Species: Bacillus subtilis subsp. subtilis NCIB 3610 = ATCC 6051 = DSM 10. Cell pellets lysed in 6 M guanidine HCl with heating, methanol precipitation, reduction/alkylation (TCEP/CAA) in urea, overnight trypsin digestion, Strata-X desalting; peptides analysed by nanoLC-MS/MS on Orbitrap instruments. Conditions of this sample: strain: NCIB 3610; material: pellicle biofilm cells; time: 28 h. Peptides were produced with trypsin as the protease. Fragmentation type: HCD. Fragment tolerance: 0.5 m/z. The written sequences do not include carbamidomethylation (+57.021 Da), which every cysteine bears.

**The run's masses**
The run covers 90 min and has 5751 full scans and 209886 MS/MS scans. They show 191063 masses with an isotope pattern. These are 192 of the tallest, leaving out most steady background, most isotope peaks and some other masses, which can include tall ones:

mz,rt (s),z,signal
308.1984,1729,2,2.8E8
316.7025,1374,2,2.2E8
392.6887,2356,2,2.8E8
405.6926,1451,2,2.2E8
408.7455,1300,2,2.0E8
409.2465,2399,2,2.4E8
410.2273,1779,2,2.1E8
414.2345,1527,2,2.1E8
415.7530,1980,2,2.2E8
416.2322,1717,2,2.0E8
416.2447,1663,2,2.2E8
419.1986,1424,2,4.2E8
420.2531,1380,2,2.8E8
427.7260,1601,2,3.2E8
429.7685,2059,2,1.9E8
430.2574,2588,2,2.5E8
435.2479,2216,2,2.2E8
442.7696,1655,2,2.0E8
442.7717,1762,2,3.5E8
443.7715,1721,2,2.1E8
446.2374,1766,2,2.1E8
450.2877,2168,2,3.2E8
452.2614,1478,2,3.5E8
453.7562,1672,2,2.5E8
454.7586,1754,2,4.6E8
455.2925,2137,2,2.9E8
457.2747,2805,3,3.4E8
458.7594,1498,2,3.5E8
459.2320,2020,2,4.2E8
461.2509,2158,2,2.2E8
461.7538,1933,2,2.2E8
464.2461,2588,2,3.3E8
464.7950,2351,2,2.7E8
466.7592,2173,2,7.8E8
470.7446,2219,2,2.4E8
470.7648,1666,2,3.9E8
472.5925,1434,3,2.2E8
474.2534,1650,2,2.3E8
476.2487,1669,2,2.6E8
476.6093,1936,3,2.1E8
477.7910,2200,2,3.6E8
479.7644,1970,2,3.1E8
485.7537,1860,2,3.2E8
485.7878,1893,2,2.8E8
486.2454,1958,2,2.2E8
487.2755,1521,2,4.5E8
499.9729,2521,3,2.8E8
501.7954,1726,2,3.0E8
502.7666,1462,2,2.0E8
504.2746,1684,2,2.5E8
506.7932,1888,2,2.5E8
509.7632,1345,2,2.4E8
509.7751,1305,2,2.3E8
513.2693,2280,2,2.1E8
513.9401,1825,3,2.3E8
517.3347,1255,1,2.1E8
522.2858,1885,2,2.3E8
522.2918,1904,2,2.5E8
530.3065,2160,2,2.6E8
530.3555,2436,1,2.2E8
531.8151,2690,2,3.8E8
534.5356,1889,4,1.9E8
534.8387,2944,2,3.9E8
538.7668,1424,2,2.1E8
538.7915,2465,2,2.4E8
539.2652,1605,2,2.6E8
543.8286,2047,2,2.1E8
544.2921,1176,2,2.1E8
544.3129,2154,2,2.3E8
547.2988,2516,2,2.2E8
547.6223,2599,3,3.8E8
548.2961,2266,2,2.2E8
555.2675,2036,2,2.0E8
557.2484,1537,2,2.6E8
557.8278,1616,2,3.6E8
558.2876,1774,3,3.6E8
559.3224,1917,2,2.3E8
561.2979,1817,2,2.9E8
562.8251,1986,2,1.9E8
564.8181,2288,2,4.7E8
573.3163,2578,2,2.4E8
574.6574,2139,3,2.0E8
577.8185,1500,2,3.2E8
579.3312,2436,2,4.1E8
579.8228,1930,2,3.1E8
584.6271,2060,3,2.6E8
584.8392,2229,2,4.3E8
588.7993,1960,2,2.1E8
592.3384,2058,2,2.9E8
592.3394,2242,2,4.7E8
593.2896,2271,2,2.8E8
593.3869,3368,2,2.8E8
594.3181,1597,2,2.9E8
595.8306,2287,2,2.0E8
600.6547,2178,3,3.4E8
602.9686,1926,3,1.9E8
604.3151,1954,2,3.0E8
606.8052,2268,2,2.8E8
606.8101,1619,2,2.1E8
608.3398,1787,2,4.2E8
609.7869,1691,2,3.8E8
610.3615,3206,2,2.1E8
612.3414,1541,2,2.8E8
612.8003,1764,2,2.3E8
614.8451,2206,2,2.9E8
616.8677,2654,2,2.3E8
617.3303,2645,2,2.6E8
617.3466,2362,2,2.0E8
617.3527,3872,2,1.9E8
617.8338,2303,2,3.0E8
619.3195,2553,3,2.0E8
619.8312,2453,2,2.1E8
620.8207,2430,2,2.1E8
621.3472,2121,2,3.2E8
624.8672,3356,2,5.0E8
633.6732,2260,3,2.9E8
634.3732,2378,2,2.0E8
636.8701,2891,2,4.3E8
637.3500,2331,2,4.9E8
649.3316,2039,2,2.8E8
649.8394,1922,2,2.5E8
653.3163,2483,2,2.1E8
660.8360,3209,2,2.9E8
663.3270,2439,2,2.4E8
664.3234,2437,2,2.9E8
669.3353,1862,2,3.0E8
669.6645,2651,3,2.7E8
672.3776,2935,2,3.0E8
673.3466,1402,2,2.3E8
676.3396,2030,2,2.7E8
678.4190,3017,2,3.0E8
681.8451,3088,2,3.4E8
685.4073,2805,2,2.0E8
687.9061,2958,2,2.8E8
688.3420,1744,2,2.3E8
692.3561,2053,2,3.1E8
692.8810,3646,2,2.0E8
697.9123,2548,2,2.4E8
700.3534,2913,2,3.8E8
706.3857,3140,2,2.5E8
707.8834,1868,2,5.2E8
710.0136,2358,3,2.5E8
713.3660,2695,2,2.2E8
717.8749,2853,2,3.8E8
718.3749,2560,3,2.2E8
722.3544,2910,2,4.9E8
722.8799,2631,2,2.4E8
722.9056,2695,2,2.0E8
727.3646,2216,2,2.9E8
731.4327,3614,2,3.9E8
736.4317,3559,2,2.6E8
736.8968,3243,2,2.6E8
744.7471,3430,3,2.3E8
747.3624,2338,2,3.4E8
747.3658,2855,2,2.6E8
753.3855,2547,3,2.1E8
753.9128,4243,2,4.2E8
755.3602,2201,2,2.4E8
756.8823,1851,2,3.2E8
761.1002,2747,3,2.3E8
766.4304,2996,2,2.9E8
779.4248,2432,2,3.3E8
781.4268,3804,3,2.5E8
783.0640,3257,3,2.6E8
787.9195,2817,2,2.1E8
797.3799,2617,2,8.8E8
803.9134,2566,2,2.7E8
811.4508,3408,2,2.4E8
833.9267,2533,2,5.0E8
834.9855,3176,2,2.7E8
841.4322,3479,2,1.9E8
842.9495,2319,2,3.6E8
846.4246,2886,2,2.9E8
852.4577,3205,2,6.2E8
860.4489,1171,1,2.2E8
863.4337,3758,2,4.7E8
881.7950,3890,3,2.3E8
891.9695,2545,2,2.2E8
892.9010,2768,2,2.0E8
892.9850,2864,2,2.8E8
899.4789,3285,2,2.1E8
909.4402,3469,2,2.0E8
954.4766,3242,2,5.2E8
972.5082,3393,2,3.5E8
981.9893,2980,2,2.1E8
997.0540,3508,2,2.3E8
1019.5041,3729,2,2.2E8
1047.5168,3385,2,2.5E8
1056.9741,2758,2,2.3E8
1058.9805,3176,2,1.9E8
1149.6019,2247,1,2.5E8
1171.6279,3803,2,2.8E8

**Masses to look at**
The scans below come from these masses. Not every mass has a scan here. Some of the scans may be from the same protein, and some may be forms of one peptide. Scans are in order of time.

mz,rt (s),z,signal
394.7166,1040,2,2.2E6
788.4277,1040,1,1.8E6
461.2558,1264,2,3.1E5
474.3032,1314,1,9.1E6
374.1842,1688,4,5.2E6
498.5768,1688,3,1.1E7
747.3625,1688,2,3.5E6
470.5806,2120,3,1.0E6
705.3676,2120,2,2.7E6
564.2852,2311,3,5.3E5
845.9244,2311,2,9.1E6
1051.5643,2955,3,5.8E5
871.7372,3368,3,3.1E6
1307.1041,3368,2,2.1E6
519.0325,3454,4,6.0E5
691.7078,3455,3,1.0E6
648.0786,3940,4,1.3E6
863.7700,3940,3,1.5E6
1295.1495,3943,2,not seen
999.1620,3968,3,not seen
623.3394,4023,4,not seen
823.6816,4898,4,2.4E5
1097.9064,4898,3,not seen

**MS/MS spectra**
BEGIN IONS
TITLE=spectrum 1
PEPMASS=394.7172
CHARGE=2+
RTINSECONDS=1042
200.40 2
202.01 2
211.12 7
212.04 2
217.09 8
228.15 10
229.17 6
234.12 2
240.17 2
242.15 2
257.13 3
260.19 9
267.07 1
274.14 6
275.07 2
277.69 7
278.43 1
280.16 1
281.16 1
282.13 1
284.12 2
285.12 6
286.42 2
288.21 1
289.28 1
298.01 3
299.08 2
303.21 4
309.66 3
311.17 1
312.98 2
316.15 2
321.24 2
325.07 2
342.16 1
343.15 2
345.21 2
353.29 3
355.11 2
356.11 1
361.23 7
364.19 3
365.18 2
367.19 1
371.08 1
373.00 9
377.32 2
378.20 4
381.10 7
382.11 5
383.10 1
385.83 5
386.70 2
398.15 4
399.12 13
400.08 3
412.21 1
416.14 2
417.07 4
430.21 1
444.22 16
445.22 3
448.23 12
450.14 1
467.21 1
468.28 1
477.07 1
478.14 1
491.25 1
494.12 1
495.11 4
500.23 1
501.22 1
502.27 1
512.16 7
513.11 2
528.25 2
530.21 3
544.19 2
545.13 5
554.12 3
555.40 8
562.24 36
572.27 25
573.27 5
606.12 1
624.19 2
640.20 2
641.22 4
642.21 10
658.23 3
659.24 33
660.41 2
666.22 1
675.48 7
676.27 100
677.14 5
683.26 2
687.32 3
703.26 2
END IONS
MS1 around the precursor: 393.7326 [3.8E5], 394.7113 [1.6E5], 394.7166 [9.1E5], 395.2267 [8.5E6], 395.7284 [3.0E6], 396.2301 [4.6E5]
Leading candidate: SEQAVVR (confidence 85%)
Protein: Alanine--tRNA ligase (alaS, O34526)
Peak identities: 274.14 y2 | 373.00 y3 | 444.22 y4 | 572.27 y5 | 217.09 b2 | 416.14 b4 | 257.13 y2-NH3 | 398.15 b4-H2O | 399.12 b4-NH3 | 400.08 b4-NH3 M+1 | 445.22 y4 M+1 | 573.27 y5 M+1

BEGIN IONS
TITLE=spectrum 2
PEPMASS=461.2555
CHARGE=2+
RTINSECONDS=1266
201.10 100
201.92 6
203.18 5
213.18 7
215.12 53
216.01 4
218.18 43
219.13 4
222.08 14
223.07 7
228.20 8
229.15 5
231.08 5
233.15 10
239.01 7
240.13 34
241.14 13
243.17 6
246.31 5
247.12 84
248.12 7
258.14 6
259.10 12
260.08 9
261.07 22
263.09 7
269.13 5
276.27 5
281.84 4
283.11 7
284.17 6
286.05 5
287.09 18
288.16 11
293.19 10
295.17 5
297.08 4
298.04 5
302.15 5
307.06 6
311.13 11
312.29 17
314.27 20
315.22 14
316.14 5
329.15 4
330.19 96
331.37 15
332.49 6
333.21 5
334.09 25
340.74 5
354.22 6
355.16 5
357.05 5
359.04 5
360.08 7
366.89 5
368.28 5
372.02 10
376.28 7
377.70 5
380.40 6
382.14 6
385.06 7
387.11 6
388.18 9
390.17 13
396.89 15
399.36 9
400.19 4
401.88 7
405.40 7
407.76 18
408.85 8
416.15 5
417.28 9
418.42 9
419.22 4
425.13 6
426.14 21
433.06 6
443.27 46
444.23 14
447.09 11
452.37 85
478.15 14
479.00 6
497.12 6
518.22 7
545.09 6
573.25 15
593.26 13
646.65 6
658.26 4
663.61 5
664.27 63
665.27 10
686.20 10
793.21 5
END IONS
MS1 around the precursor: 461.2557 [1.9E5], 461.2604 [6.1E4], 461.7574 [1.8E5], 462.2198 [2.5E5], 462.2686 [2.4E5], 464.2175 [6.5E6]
Leading candidate: EKADFIAK (confidence 95%)
Protein: Alanine--tRNA ligase (alaS, O34526)
Peak identities: 218.18 y2 | 478.15 y4 | 593.26 y5 | 664.27 y6 | 396.89 y7++ | 258.14 b2 | 329.15 b3 | 314.27 y3-NH3 | 311.13 b3-H2O | 426.14 b4-H2O | 573.25 b5-H2O | 240.13 b2-H2O or y4++ | 452.37 p-H2O++ | 479.00 y4 M+1 | 665.27 y6 M+1

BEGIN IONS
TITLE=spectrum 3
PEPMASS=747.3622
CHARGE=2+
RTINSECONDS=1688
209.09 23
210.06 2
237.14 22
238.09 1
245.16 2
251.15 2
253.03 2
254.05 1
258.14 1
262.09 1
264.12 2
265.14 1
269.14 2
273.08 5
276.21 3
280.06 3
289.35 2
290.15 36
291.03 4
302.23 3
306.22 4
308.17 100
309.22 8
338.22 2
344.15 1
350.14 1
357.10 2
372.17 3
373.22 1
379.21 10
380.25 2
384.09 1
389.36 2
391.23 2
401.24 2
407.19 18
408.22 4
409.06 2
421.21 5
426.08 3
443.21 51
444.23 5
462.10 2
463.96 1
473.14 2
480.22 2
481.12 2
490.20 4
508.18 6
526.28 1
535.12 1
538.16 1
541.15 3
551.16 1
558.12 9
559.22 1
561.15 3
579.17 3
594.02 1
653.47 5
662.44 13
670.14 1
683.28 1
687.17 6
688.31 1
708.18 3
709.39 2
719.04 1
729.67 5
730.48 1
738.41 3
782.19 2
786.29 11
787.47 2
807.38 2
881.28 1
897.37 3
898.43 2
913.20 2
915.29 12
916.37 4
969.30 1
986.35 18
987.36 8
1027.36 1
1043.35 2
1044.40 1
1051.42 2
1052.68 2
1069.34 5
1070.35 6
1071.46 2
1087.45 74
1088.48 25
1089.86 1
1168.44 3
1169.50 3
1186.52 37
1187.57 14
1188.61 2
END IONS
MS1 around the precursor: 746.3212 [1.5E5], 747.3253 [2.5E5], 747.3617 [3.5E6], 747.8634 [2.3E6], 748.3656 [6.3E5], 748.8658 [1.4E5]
Leading candidate: GLHVTAEVEDHMR (confidence 99%)
Protein: Alanine--tRNA ligase (alaS, O34526)
Peak identities: 306.22 y2 | 443.21 y3 | 558.12 y4 | 687.17 y5 | 786.29 y6 | 915.29 y7 | 986.35 y8 | 1087.45 y9 | 1186.52 y10 | 662.44 y11++ | 308.17 b3 | 407.19 b4 | 508.18 b5 | 579.17 b6 | 708.18 b7 | 426.08 y3-NH3 | 541.15 y4-NH3 | 897.37 y7-H2O | 1069.34 y9-H2O | 1070.35 y9-NH3 | 1168.44 y10-H2O | 490.20 b5-H2O | 561.15 b6-H2O | 280.06 a3 | 379.21 a4 | 480.22 a5 | 290.15 b3-H2O or b6++ | 738.41 p-H2O++ | 408.22 b4 M+1 | 444.23 y3 M+1 | 559.22 y4 M+1 | 688.31 y5 M+1 | 787.47 y6 M+1 | 898.43 y7-H2O M+1 | 916.37 y7 M+1 | 987.36 y8 M+1 | 1071.46 y9-NH3 M+1 | 1088.48 y9 M+1 | 1187.57 y10 M+1

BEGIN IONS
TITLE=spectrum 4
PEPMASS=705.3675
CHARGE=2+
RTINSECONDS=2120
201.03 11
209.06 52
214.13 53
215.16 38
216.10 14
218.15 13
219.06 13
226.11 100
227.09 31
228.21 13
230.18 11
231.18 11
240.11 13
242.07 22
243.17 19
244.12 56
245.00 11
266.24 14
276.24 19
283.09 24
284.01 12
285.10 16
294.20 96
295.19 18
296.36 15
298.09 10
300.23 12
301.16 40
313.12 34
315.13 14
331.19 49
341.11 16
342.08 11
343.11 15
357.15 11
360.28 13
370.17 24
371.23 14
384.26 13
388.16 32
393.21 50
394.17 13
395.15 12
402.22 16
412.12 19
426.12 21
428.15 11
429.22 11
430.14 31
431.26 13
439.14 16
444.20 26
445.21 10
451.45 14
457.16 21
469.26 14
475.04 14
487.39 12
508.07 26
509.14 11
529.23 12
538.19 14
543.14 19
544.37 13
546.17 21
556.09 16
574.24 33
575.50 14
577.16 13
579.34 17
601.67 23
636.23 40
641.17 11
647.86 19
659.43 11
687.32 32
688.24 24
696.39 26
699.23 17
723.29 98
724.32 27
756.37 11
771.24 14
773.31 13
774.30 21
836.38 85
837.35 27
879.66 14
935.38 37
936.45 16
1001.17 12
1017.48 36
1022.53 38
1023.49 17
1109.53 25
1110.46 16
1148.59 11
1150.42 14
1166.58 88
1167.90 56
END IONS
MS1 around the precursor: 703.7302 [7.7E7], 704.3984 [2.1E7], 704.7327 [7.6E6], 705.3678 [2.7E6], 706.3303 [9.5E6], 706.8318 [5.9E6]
Leading candidate: DKGSSVISGADVFK (confidence 99%)
Protein: Alanine--tRNA ligase (alaS, O34526)
Peak identities: 294.20 y2 | 393.21 y3 | 579.34 y5 | 636.23 y6 | 723.29 y7 | 836.38 y8 | 935.38 y9 | 1022.53 y10 | 1109.53 y11 | 1166.58 y12 | 647.86 y13++ | 244.12 b2 | 301.16 b3 | 388.16 b4 | 475.04 b5 | 574.24 b6 | 687.32 b7 | 774.30 b8 | 1017.48 b11 | 1148.59 y12-H2O | 226.11 b2-H2O | 283.09 b3-H2O | 370.17 b4-H2O | 457.16 b5-H2O | 756.37 b8-H2O | 696.39 p-H2O++ | 394.17 y3 M+1 | 724.32 y7 M+1 | 837.35 y8 M+1 | 936.45 y9 M+1 | 1023.49 y10 M+1 | 1110.46 y11 M+1

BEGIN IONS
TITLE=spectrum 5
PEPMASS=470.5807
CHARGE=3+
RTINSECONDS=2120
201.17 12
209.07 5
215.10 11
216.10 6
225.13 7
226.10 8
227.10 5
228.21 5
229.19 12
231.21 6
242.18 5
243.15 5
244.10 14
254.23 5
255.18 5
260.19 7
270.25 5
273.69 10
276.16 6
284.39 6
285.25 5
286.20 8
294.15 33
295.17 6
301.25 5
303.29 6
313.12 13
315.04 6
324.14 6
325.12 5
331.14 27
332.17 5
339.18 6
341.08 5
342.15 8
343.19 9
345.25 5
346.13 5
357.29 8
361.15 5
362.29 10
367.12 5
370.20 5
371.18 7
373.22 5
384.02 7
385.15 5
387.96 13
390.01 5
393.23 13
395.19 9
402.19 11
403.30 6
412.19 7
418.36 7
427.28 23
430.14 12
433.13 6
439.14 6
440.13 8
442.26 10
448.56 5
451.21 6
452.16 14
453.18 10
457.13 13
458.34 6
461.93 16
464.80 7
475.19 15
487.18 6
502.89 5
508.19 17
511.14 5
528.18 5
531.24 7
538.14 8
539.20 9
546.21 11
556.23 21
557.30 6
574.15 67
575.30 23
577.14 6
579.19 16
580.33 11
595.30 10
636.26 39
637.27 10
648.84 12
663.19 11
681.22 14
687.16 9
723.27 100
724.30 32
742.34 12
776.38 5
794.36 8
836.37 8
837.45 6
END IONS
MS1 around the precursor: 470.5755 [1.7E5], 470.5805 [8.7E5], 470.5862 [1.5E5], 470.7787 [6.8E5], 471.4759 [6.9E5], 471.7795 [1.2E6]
Same neutral mass as scan 4, at another charge and at about the same time. Shared peaks include that scan's b5, b6, y2, y3, y5, y6, y7 and y8.
Leading candidate: DKGSSVISGADVFK (confidence 99%)
Protein: Alanine--tRNA ligase (alaS, O34526)
Peak identities: 294.15 y2 | 393.23 y3 | 508.19 y4 | 579.19 y5 | 636.26 y6 | 723.27 y7 | 362.29 y7++ | 836.37 y8 | 244.10 b2 | 475.19 b5 | 574.15 b6 | 452.16 b10++ | 457.13 b5-H2O | 556.23 b6-H2O | 387.96 b8++ or b4 | 546.21 a6 or y11-H2O++ | 557.30 b6-H2O M+1 | 575.30 b6 M+1 | 637.27 y6 M+1 | 724.30 y7 M+1

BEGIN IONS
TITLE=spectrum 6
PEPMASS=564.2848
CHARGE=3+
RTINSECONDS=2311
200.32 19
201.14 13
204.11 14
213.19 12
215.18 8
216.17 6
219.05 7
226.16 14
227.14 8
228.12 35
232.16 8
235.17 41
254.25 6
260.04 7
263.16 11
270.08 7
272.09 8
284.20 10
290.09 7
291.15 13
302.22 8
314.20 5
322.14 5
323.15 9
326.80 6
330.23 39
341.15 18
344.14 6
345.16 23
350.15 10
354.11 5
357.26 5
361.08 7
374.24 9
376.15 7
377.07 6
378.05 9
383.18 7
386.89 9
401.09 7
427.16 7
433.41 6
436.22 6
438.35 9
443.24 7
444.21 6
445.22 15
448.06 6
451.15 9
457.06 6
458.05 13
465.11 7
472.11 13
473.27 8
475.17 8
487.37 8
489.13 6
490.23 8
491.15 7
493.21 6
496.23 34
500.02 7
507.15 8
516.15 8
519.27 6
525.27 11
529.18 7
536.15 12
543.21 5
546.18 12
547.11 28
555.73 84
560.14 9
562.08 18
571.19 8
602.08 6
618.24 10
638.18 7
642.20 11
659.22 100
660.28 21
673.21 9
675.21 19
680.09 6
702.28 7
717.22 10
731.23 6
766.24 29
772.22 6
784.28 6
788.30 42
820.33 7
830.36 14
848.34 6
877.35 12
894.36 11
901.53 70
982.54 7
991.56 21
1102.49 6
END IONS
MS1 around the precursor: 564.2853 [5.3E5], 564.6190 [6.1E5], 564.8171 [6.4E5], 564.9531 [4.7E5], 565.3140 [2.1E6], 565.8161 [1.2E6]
Leading candidate: TVAFAVSDGALPSNEGR (confidence 99%)
Protein: Alanine--tRNA ligase (alaS, O34526)
Peak identities: 232.16 y2 | 361.08 y3 | 475.17 y4 | 562.08 y5 | 659.22 y6 | 330.23 y6++ | 772.22 y7 | 1102.49 y11 | 272.09 b3 | 490.23 b5 | 848.34 b9 | 344.14 y3-NH3 | 458.05 y4-NH3 | 642.20 y6-NH3 | 472.11 b5-H2O | 571.19 b6-H2O | 830.36 b9-H2O | 451.15 y9++ or b10-H2O++ | 660.28 y6 M+1

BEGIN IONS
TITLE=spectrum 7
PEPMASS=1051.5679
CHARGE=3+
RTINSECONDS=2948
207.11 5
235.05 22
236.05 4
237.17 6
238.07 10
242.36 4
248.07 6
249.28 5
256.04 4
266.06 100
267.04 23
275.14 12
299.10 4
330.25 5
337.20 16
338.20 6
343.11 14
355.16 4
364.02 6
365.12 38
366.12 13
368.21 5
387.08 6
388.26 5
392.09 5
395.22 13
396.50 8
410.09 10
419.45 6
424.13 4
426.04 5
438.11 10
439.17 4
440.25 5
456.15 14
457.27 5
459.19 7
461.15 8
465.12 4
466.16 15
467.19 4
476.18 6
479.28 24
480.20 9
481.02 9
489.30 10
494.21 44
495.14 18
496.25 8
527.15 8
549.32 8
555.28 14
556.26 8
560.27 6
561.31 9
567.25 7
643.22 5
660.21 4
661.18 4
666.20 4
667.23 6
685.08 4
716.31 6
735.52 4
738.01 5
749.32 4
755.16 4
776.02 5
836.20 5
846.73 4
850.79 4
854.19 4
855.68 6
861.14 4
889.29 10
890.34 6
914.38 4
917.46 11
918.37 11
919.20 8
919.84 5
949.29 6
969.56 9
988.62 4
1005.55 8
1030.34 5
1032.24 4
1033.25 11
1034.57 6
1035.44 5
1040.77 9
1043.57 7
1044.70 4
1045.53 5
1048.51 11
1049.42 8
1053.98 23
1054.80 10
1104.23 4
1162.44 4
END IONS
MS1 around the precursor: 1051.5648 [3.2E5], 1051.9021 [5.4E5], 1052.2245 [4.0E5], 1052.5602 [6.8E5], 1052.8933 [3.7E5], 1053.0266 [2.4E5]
Leading candidate: GHAVEPSASLVPHEDPSLLWINSGVATLKK (confidence 99%)
Protein: Alanine--tRNA ligase (alaS, O34526)
Peak identities: 275.14 y2 | 489.30 y4 | 560.27 y5 | 917.46 y9 | 266.06 b3 | 365.12 b4 | 494.21 b5 | 749.32 b8 | 1048.51 b11 | 476.18 b5-H2O | 660.21 b7-H2O | 238.07 a3 | 466.16 a5 or b10-H2O++ | 366.12 b4 M+1 | 495.14 b5 M+1 | 1049.42 b11 M+1

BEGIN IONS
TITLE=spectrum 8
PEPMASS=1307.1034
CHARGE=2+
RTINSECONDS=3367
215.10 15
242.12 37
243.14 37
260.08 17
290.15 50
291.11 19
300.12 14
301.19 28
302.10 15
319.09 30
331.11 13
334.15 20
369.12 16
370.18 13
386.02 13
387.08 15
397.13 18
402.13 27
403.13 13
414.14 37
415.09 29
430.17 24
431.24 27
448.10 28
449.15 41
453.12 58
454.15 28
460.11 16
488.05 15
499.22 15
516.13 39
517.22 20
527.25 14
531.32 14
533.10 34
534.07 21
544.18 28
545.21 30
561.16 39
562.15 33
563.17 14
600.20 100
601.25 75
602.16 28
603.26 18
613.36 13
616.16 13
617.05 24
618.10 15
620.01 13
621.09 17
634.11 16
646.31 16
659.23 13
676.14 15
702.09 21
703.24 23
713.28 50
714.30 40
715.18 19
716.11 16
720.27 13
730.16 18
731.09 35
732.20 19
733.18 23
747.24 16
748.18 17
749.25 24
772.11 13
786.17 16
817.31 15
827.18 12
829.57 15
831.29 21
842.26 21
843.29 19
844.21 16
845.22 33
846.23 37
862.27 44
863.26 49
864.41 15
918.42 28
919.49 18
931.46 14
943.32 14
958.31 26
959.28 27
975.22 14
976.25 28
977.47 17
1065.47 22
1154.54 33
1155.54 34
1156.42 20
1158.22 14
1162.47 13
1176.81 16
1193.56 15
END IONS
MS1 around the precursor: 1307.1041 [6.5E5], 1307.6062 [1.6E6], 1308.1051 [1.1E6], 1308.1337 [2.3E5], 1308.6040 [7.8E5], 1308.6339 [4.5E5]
Leading candidate: LEGNFWDIGEGPSGPNTEIFYDR (confidence 99%)
Protein: Alanine--tRNA ligase (alaS, O34526)
Peak identities: 290.15 y2 | 453.12 y3 | 600.20 y4 | 713.28 y5 | 842.26 y6 | 943.32 y7 | 1154.54 y9 | 243.14 b2 | 300.12 b3 | 414.14 b4 | 561.16 b5 | 747.24 b6 | 862.27 b7 | 397.13 b4-NH3 | 544.18 b5-NH3 | 730.16 b6-NH3 | 845.22 b7-NH3 | 958.31 b8-NH3 | 215.10 a2

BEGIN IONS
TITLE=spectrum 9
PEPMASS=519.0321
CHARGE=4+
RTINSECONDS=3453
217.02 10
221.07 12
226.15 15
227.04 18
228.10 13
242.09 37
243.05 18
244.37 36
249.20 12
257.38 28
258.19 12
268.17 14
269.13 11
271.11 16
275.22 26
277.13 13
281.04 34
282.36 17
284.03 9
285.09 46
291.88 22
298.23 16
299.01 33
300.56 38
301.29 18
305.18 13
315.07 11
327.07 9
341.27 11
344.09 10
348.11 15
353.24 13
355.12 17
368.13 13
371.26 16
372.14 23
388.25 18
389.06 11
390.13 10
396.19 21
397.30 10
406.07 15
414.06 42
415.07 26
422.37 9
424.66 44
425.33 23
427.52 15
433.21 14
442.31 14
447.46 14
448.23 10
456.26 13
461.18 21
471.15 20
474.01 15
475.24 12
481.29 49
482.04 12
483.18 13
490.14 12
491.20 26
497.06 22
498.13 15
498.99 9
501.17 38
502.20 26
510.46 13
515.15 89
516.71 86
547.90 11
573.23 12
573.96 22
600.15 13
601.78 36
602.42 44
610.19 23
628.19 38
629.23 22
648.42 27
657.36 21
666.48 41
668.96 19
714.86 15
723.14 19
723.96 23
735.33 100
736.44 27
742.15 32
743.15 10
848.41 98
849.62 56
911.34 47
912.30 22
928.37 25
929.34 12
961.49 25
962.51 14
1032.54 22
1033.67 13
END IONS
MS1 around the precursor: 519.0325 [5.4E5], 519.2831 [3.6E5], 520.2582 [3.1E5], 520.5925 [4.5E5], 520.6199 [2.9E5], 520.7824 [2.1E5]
Leading candidate: FHETLNEGLAILSEMIKK (confidence 99%)
Protein: Alanine--tRNA ligase (alaS, O34526)
Peak identities: 275.22 y2 | 388.25 y3 | 648.42 y5 | 735.33 y6 | 848.41 y7 | 424.66 y7++ | 961.49 y8 | 481.29 y8++ | 1032.54 y9 | 516.71 y9++ | 573.23 y10++ | 601.78 y11++ | 666.48 y12++ | 285.09 b2 | 414.06 b3 | 515.15 b4 | 628.19 b5 | 742.15 b6 | 928.37 b8 | 501.17 y4-H2O | 610.19 b5-H2O | 911.34 b8-NH3 | 736.44 y6 M+1 | 743.15 b6 M+1 | 912.30 b8-NH3 M+1 | 929.34 b8 M+1 | 962.51 y8 M+1 | 1033.67 y9 M+1

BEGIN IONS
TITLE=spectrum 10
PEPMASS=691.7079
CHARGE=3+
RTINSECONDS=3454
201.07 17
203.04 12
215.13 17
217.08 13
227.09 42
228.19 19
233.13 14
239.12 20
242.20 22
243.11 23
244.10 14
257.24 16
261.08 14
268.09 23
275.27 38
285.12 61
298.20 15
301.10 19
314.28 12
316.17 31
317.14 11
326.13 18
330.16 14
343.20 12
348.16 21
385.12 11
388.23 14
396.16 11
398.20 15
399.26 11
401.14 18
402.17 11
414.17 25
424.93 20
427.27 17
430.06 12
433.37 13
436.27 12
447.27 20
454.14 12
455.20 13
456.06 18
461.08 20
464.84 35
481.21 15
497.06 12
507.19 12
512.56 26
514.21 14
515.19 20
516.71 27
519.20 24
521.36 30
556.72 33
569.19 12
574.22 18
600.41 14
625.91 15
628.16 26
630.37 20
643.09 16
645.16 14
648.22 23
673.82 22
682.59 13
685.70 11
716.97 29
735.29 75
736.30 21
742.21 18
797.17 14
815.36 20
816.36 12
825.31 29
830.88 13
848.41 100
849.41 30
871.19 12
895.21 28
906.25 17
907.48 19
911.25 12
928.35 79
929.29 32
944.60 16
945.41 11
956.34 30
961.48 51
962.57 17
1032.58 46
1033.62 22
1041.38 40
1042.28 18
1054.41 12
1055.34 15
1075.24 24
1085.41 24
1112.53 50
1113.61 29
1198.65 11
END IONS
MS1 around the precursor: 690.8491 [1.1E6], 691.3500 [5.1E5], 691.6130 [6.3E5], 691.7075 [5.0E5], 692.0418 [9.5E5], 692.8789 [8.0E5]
The same neutral mass as scan 9, in a different charge state and at about the same time. Shared peaks include that scan's y2, y3, y5, y6, y7, y8, y9 and y9++.
Leading candidate: FHETLNEGLAILSEMIKK (confidence 99%)
Protein: Alanine--tRNA ligase (alaS, O34526)
Peak identities: 275.27 y2 | 388.23 y3 | 519.20 y4 | 648.22 y5 | 735.29 y6 | 848.41 y7 | 961.48 y8 | 1032.58 y9 | 516.71 y9++ | 895.21 y16++ | 285.12 b2 | 414.17 b3 | 515.19 b4 | 628.16 b5 | 742.21 b6 | 436.27 b7++ | 928.35 b8 | 464.84 b8++ | 1041.38 b9 | 521.36 b9++ | 1112.53 b10 | 556.72 b10++ | 396.16 b3-H2O | 736.30 y6 M+1 | 849.41 y7 M+1 | 929.29 b8 M+1 | 962.57 y8 M+1 | 1033.62 y9 M+1 | 1042.28 b9 M+1 | 1113.61 b10 M+1

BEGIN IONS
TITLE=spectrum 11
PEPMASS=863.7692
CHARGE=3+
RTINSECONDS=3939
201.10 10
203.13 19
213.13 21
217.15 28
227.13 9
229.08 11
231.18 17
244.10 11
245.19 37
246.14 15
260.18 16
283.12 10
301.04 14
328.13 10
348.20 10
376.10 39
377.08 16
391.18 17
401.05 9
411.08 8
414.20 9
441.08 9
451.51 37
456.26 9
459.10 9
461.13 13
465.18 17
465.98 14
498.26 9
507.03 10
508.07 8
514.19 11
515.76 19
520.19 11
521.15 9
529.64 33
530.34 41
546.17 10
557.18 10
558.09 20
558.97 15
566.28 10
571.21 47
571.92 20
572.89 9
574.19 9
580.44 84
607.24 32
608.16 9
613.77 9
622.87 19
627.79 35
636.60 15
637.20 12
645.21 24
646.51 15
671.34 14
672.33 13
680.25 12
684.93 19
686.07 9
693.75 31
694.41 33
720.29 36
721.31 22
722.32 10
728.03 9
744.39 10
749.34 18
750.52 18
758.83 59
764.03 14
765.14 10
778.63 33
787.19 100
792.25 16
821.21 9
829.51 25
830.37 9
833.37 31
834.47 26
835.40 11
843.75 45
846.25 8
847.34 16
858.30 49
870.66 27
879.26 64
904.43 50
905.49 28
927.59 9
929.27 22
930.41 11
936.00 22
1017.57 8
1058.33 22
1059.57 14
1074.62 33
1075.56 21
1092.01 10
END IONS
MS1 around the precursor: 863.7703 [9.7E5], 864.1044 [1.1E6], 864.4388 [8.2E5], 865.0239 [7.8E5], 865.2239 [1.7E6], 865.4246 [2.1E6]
Leading candidate: TEEERFHETLNEGLAILSEMIK (confidence 99%)
Protein: Alanine--tRNA ligase (alaS, O34526)
Peak identities: 260.18 y2 | 391.18 y3 | 520.19 y4 | 607.24 y5 | 720.29 y6 | 833.37 y7 | 904.43 y8 | 1017.57 y9 | 1074.62 y10 | 645.21 b5 | 792.25 b6 | 929.27 b7 | 465.18 b7++ | 1058.33 b8 | 529.64 b8++ | 580.44 b9++ | 693.75 b11++ | 758.83 b12++ | 843.75 b14++ | 879.26 b15++ | 461.13 a4 | 787.19 y20+++ or b13++ | 608.16 y5 M+1 | 721.31 y6 M+1 | 905.49 y8 M+1 | 930.41 b7 M+1 | 1075.56 y10 M+1

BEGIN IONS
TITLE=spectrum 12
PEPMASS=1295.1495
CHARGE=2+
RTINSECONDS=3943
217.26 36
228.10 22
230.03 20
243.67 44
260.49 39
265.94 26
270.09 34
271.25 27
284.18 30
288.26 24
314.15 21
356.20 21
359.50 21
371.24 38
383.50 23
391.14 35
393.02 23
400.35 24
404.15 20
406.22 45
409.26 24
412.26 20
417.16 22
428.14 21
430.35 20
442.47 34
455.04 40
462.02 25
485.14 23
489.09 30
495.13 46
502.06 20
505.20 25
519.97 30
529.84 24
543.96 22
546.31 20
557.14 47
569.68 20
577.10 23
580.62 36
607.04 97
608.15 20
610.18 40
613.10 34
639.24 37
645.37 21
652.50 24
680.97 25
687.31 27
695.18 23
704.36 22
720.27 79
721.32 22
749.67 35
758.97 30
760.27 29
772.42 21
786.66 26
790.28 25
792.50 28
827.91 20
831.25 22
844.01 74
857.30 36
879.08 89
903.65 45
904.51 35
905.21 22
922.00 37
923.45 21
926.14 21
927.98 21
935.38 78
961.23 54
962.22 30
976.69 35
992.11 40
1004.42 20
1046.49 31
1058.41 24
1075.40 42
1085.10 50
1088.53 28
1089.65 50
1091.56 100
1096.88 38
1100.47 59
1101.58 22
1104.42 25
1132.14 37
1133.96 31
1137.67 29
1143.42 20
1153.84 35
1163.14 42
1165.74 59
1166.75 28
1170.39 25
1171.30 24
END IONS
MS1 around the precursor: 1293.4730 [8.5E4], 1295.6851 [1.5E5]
The same neutral mass as scan 11, in a different charge state and at about the same time. Recurring here: that scan's b5, b8, y3, y4, y5 and y6.
Leading candidate: TEEERFHETLNEGLAILSEMIK (confidence 99%)
Protein: Alanine--tRNA ligase (alaS, O34526)
Peak identities: 391.14 y3 | 519.97 y4 | 607.04 y5 | 720.27 y6 | 489.09 b4 | 645.37 b5 | 1058.41 b8 | 608.15 y5 M+1 | 721.32 y6 M+1

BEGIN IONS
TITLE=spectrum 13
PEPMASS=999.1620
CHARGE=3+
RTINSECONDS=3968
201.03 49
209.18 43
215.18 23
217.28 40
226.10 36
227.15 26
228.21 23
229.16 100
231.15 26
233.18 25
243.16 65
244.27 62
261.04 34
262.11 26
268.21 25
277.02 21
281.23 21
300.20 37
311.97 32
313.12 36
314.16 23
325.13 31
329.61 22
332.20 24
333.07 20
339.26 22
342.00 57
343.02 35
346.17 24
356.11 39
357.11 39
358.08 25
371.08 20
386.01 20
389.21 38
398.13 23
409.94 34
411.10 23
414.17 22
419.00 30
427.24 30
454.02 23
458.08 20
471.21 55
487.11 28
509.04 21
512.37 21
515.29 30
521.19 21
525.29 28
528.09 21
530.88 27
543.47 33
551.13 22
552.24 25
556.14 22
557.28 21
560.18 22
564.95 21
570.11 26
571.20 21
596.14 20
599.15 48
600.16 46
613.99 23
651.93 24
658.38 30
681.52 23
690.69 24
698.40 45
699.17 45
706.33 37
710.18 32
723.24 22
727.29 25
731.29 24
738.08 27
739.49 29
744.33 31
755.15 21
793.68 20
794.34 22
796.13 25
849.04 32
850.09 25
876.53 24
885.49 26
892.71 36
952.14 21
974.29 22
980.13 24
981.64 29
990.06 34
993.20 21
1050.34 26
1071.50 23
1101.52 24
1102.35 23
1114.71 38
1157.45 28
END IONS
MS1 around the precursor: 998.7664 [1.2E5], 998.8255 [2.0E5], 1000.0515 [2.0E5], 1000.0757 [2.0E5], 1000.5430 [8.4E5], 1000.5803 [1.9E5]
Leading candidate: no reliable match

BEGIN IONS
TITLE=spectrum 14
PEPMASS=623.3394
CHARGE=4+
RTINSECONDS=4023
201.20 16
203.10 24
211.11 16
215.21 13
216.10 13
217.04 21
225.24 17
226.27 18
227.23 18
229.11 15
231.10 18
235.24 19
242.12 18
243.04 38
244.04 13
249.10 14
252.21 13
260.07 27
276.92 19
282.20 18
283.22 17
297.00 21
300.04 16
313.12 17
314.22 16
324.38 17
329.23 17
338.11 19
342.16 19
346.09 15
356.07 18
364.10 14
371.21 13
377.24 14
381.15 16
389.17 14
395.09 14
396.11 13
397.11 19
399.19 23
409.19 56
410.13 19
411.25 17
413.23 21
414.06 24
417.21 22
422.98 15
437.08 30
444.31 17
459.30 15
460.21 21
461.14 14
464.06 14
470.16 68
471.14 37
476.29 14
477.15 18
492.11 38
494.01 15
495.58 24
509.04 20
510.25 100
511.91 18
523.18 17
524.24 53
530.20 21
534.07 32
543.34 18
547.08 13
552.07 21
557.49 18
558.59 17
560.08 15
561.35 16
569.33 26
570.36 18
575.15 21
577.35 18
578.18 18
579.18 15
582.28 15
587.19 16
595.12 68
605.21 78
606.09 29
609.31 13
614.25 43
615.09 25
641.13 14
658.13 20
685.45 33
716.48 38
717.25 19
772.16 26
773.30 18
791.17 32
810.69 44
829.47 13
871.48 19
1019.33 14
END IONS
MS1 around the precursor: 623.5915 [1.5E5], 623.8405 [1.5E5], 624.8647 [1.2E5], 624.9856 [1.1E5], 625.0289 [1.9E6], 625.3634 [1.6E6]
Leading candidate: MVSVIQNVPTNFDTDLFVPIIK (confidence 99%)
Protein: Alanine--tRNA ligase (alaS, O34526)
Peak identities: 260.07 y2 | 470.16 y4 | 569.33 y5 | 716.48 y6 | 829.47 y7 | 810.69 y14++ | 231.10 b2 | 417.21 b4 | 530.20 b5 | 658.13 b6 | 772.16 b7 | 871.48 b8 | 300.04 b3-H2O

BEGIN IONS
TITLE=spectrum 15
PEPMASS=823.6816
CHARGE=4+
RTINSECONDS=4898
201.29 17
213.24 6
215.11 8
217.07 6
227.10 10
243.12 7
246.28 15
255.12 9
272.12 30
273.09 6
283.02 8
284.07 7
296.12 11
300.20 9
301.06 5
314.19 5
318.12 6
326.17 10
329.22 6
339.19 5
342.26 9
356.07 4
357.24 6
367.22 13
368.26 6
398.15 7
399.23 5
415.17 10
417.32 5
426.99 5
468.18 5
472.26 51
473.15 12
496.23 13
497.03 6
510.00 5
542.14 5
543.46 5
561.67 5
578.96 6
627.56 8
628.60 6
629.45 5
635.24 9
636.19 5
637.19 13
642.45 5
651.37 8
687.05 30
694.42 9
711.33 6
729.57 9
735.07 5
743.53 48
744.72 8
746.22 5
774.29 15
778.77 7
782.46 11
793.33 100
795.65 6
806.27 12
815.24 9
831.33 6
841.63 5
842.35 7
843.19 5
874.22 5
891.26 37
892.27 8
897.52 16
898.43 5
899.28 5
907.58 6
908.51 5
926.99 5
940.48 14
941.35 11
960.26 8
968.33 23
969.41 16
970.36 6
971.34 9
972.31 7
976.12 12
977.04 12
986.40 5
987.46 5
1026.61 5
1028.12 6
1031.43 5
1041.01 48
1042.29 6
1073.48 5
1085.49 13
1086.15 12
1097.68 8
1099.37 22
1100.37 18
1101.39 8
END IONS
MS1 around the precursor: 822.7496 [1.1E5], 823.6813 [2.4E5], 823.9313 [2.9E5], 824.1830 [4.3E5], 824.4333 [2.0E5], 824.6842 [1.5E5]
Leading candidate: TINIHRPFMFDLVPVVAEIMADFYPEVK (confidence 99%)
Protein: Alanine--tRNA ligase (alaS, O34526)
Peak identities: 246.28 y2 | 472.26 y4 | 635.24 y5 | 782.46 y6 | 897.52 y7 | 968.33 y8 | 1099.37 y9 | 806.27 y14++ | 215.11 b2 | 329.22 b3 | 687.05 b11++ | 743.53 b12++ | 891.26 b15++ | 940.48 b16++ | 627.56 b16+++ | 976.12 b17++ | 1041.01 b18++ | 357.24 y3-H2O | 793.33 b13++ or b21-H2O+++ | 473.15 y4 M+1 | 636.19 y5 M+1 | 898.43 y7 M+1 | 969.41 y8 M+1 | 1100.37 y9 M+1

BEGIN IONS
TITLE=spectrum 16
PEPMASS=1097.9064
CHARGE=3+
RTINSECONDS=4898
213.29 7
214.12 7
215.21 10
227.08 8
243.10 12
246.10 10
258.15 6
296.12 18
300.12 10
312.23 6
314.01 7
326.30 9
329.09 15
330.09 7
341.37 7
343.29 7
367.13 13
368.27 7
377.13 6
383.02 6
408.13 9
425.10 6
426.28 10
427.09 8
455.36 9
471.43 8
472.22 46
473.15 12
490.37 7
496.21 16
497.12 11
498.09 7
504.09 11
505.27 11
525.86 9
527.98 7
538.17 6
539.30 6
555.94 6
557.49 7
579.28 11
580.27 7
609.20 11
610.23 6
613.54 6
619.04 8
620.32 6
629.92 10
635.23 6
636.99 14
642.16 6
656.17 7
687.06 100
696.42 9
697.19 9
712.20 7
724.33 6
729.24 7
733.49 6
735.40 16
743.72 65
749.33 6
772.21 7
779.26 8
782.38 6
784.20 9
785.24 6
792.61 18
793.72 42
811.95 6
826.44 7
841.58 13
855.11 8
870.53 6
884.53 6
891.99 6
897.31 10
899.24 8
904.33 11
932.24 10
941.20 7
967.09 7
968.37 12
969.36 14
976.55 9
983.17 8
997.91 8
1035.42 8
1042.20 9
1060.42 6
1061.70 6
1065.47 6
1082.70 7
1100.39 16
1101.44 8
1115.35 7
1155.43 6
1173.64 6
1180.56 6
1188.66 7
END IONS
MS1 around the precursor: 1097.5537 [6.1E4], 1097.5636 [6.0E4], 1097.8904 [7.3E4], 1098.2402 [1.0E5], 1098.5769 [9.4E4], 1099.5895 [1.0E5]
Same neutral mass as scan 15, in a different charge state and at about the same time. Shared peaks include scan 15's b11++, b12++, y2, y4, y5, y6, y7 and y8.
Leading candidate: TINIHRPFMFDLVPVVAEIMADFYPEVK (confidence 99%)
Protein: Alanine--tRNA ligase (alaS, O34526)
Peak identities: 246.10 y2 | 472.22 y4 | 635.23 y5 | 782.38 y6 | 897.31 y7 | 968.37 y8 | 904.33 y16++ | 215.21 b2 | 329.09 b3 | 579.28 b5 | 735.40 b6 | 687.06 b11++ | 743.72 b12++ | 841.58 b14++ | 473.15 y4 M+1

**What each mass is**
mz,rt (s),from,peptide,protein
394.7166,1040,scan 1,SEQAVVR,alaS
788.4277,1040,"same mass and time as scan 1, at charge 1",SEQAVVR,alaS
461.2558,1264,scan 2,EKADFIAK,alaS
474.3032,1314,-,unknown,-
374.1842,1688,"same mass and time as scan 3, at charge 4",GLHVTAEVEDHMR,alaS
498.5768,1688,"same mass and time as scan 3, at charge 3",GLHVTAEVEDHMR,alaS
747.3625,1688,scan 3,GLHVTAEVEDHMR,alaS
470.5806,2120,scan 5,DKGSSVISGADVFK,alaS
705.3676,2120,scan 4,DKGSSVISGADVFK,alaS
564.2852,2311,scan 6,TVAFAVSDGALPSNEGR,alaS
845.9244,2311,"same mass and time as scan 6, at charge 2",TVAFAVSDGALPSNEGR,alaS
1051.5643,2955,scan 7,GHAVEPSASLVPHEDPSLLWINSGVATLKK,alaS
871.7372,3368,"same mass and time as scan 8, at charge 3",LEGNFWDIGEGPSGPNTEIFYDR,alaS
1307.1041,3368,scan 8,LEGNFWDIGEGPSGPNTEIFYDR,alaS
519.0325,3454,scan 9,FHETLNEGLAILSEMIKK,alaS
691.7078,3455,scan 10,FHETLNEGLAILSEMIKK,alaS
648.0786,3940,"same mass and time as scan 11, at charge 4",TEEERFHETLNEGLAILSEMIK,alaS
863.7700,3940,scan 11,TEEERFHETLNEGLAILSEMIK,alaS
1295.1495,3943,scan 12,TEEERFHETLNEGLAILSEMIK,alaS
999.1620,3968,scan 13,unknown,-
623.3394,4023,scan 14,MVSVIQNVPTNFDTDLFVPIIK,alaS
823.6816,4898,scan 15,TINIHRPFMFDLVPVVAEIMADFYPEVK,alaS
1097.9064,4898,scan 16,TINIHRPFMFDLVPVVAEIMADFYPEVK,alaS

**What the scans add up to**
- Scans 1, 2, 3, 4, 5, 6, 7, 8, 9, 10, 11, 12, 14, 15 and 16: 11 peptides of Alanine--tRNA ligase (alaS, O34526). These scans cover residues 21-50, 154-176, 234-255, 284-300, 317-352, 356-378, 381-394, 515-521 and 547-559 of its 878 residues.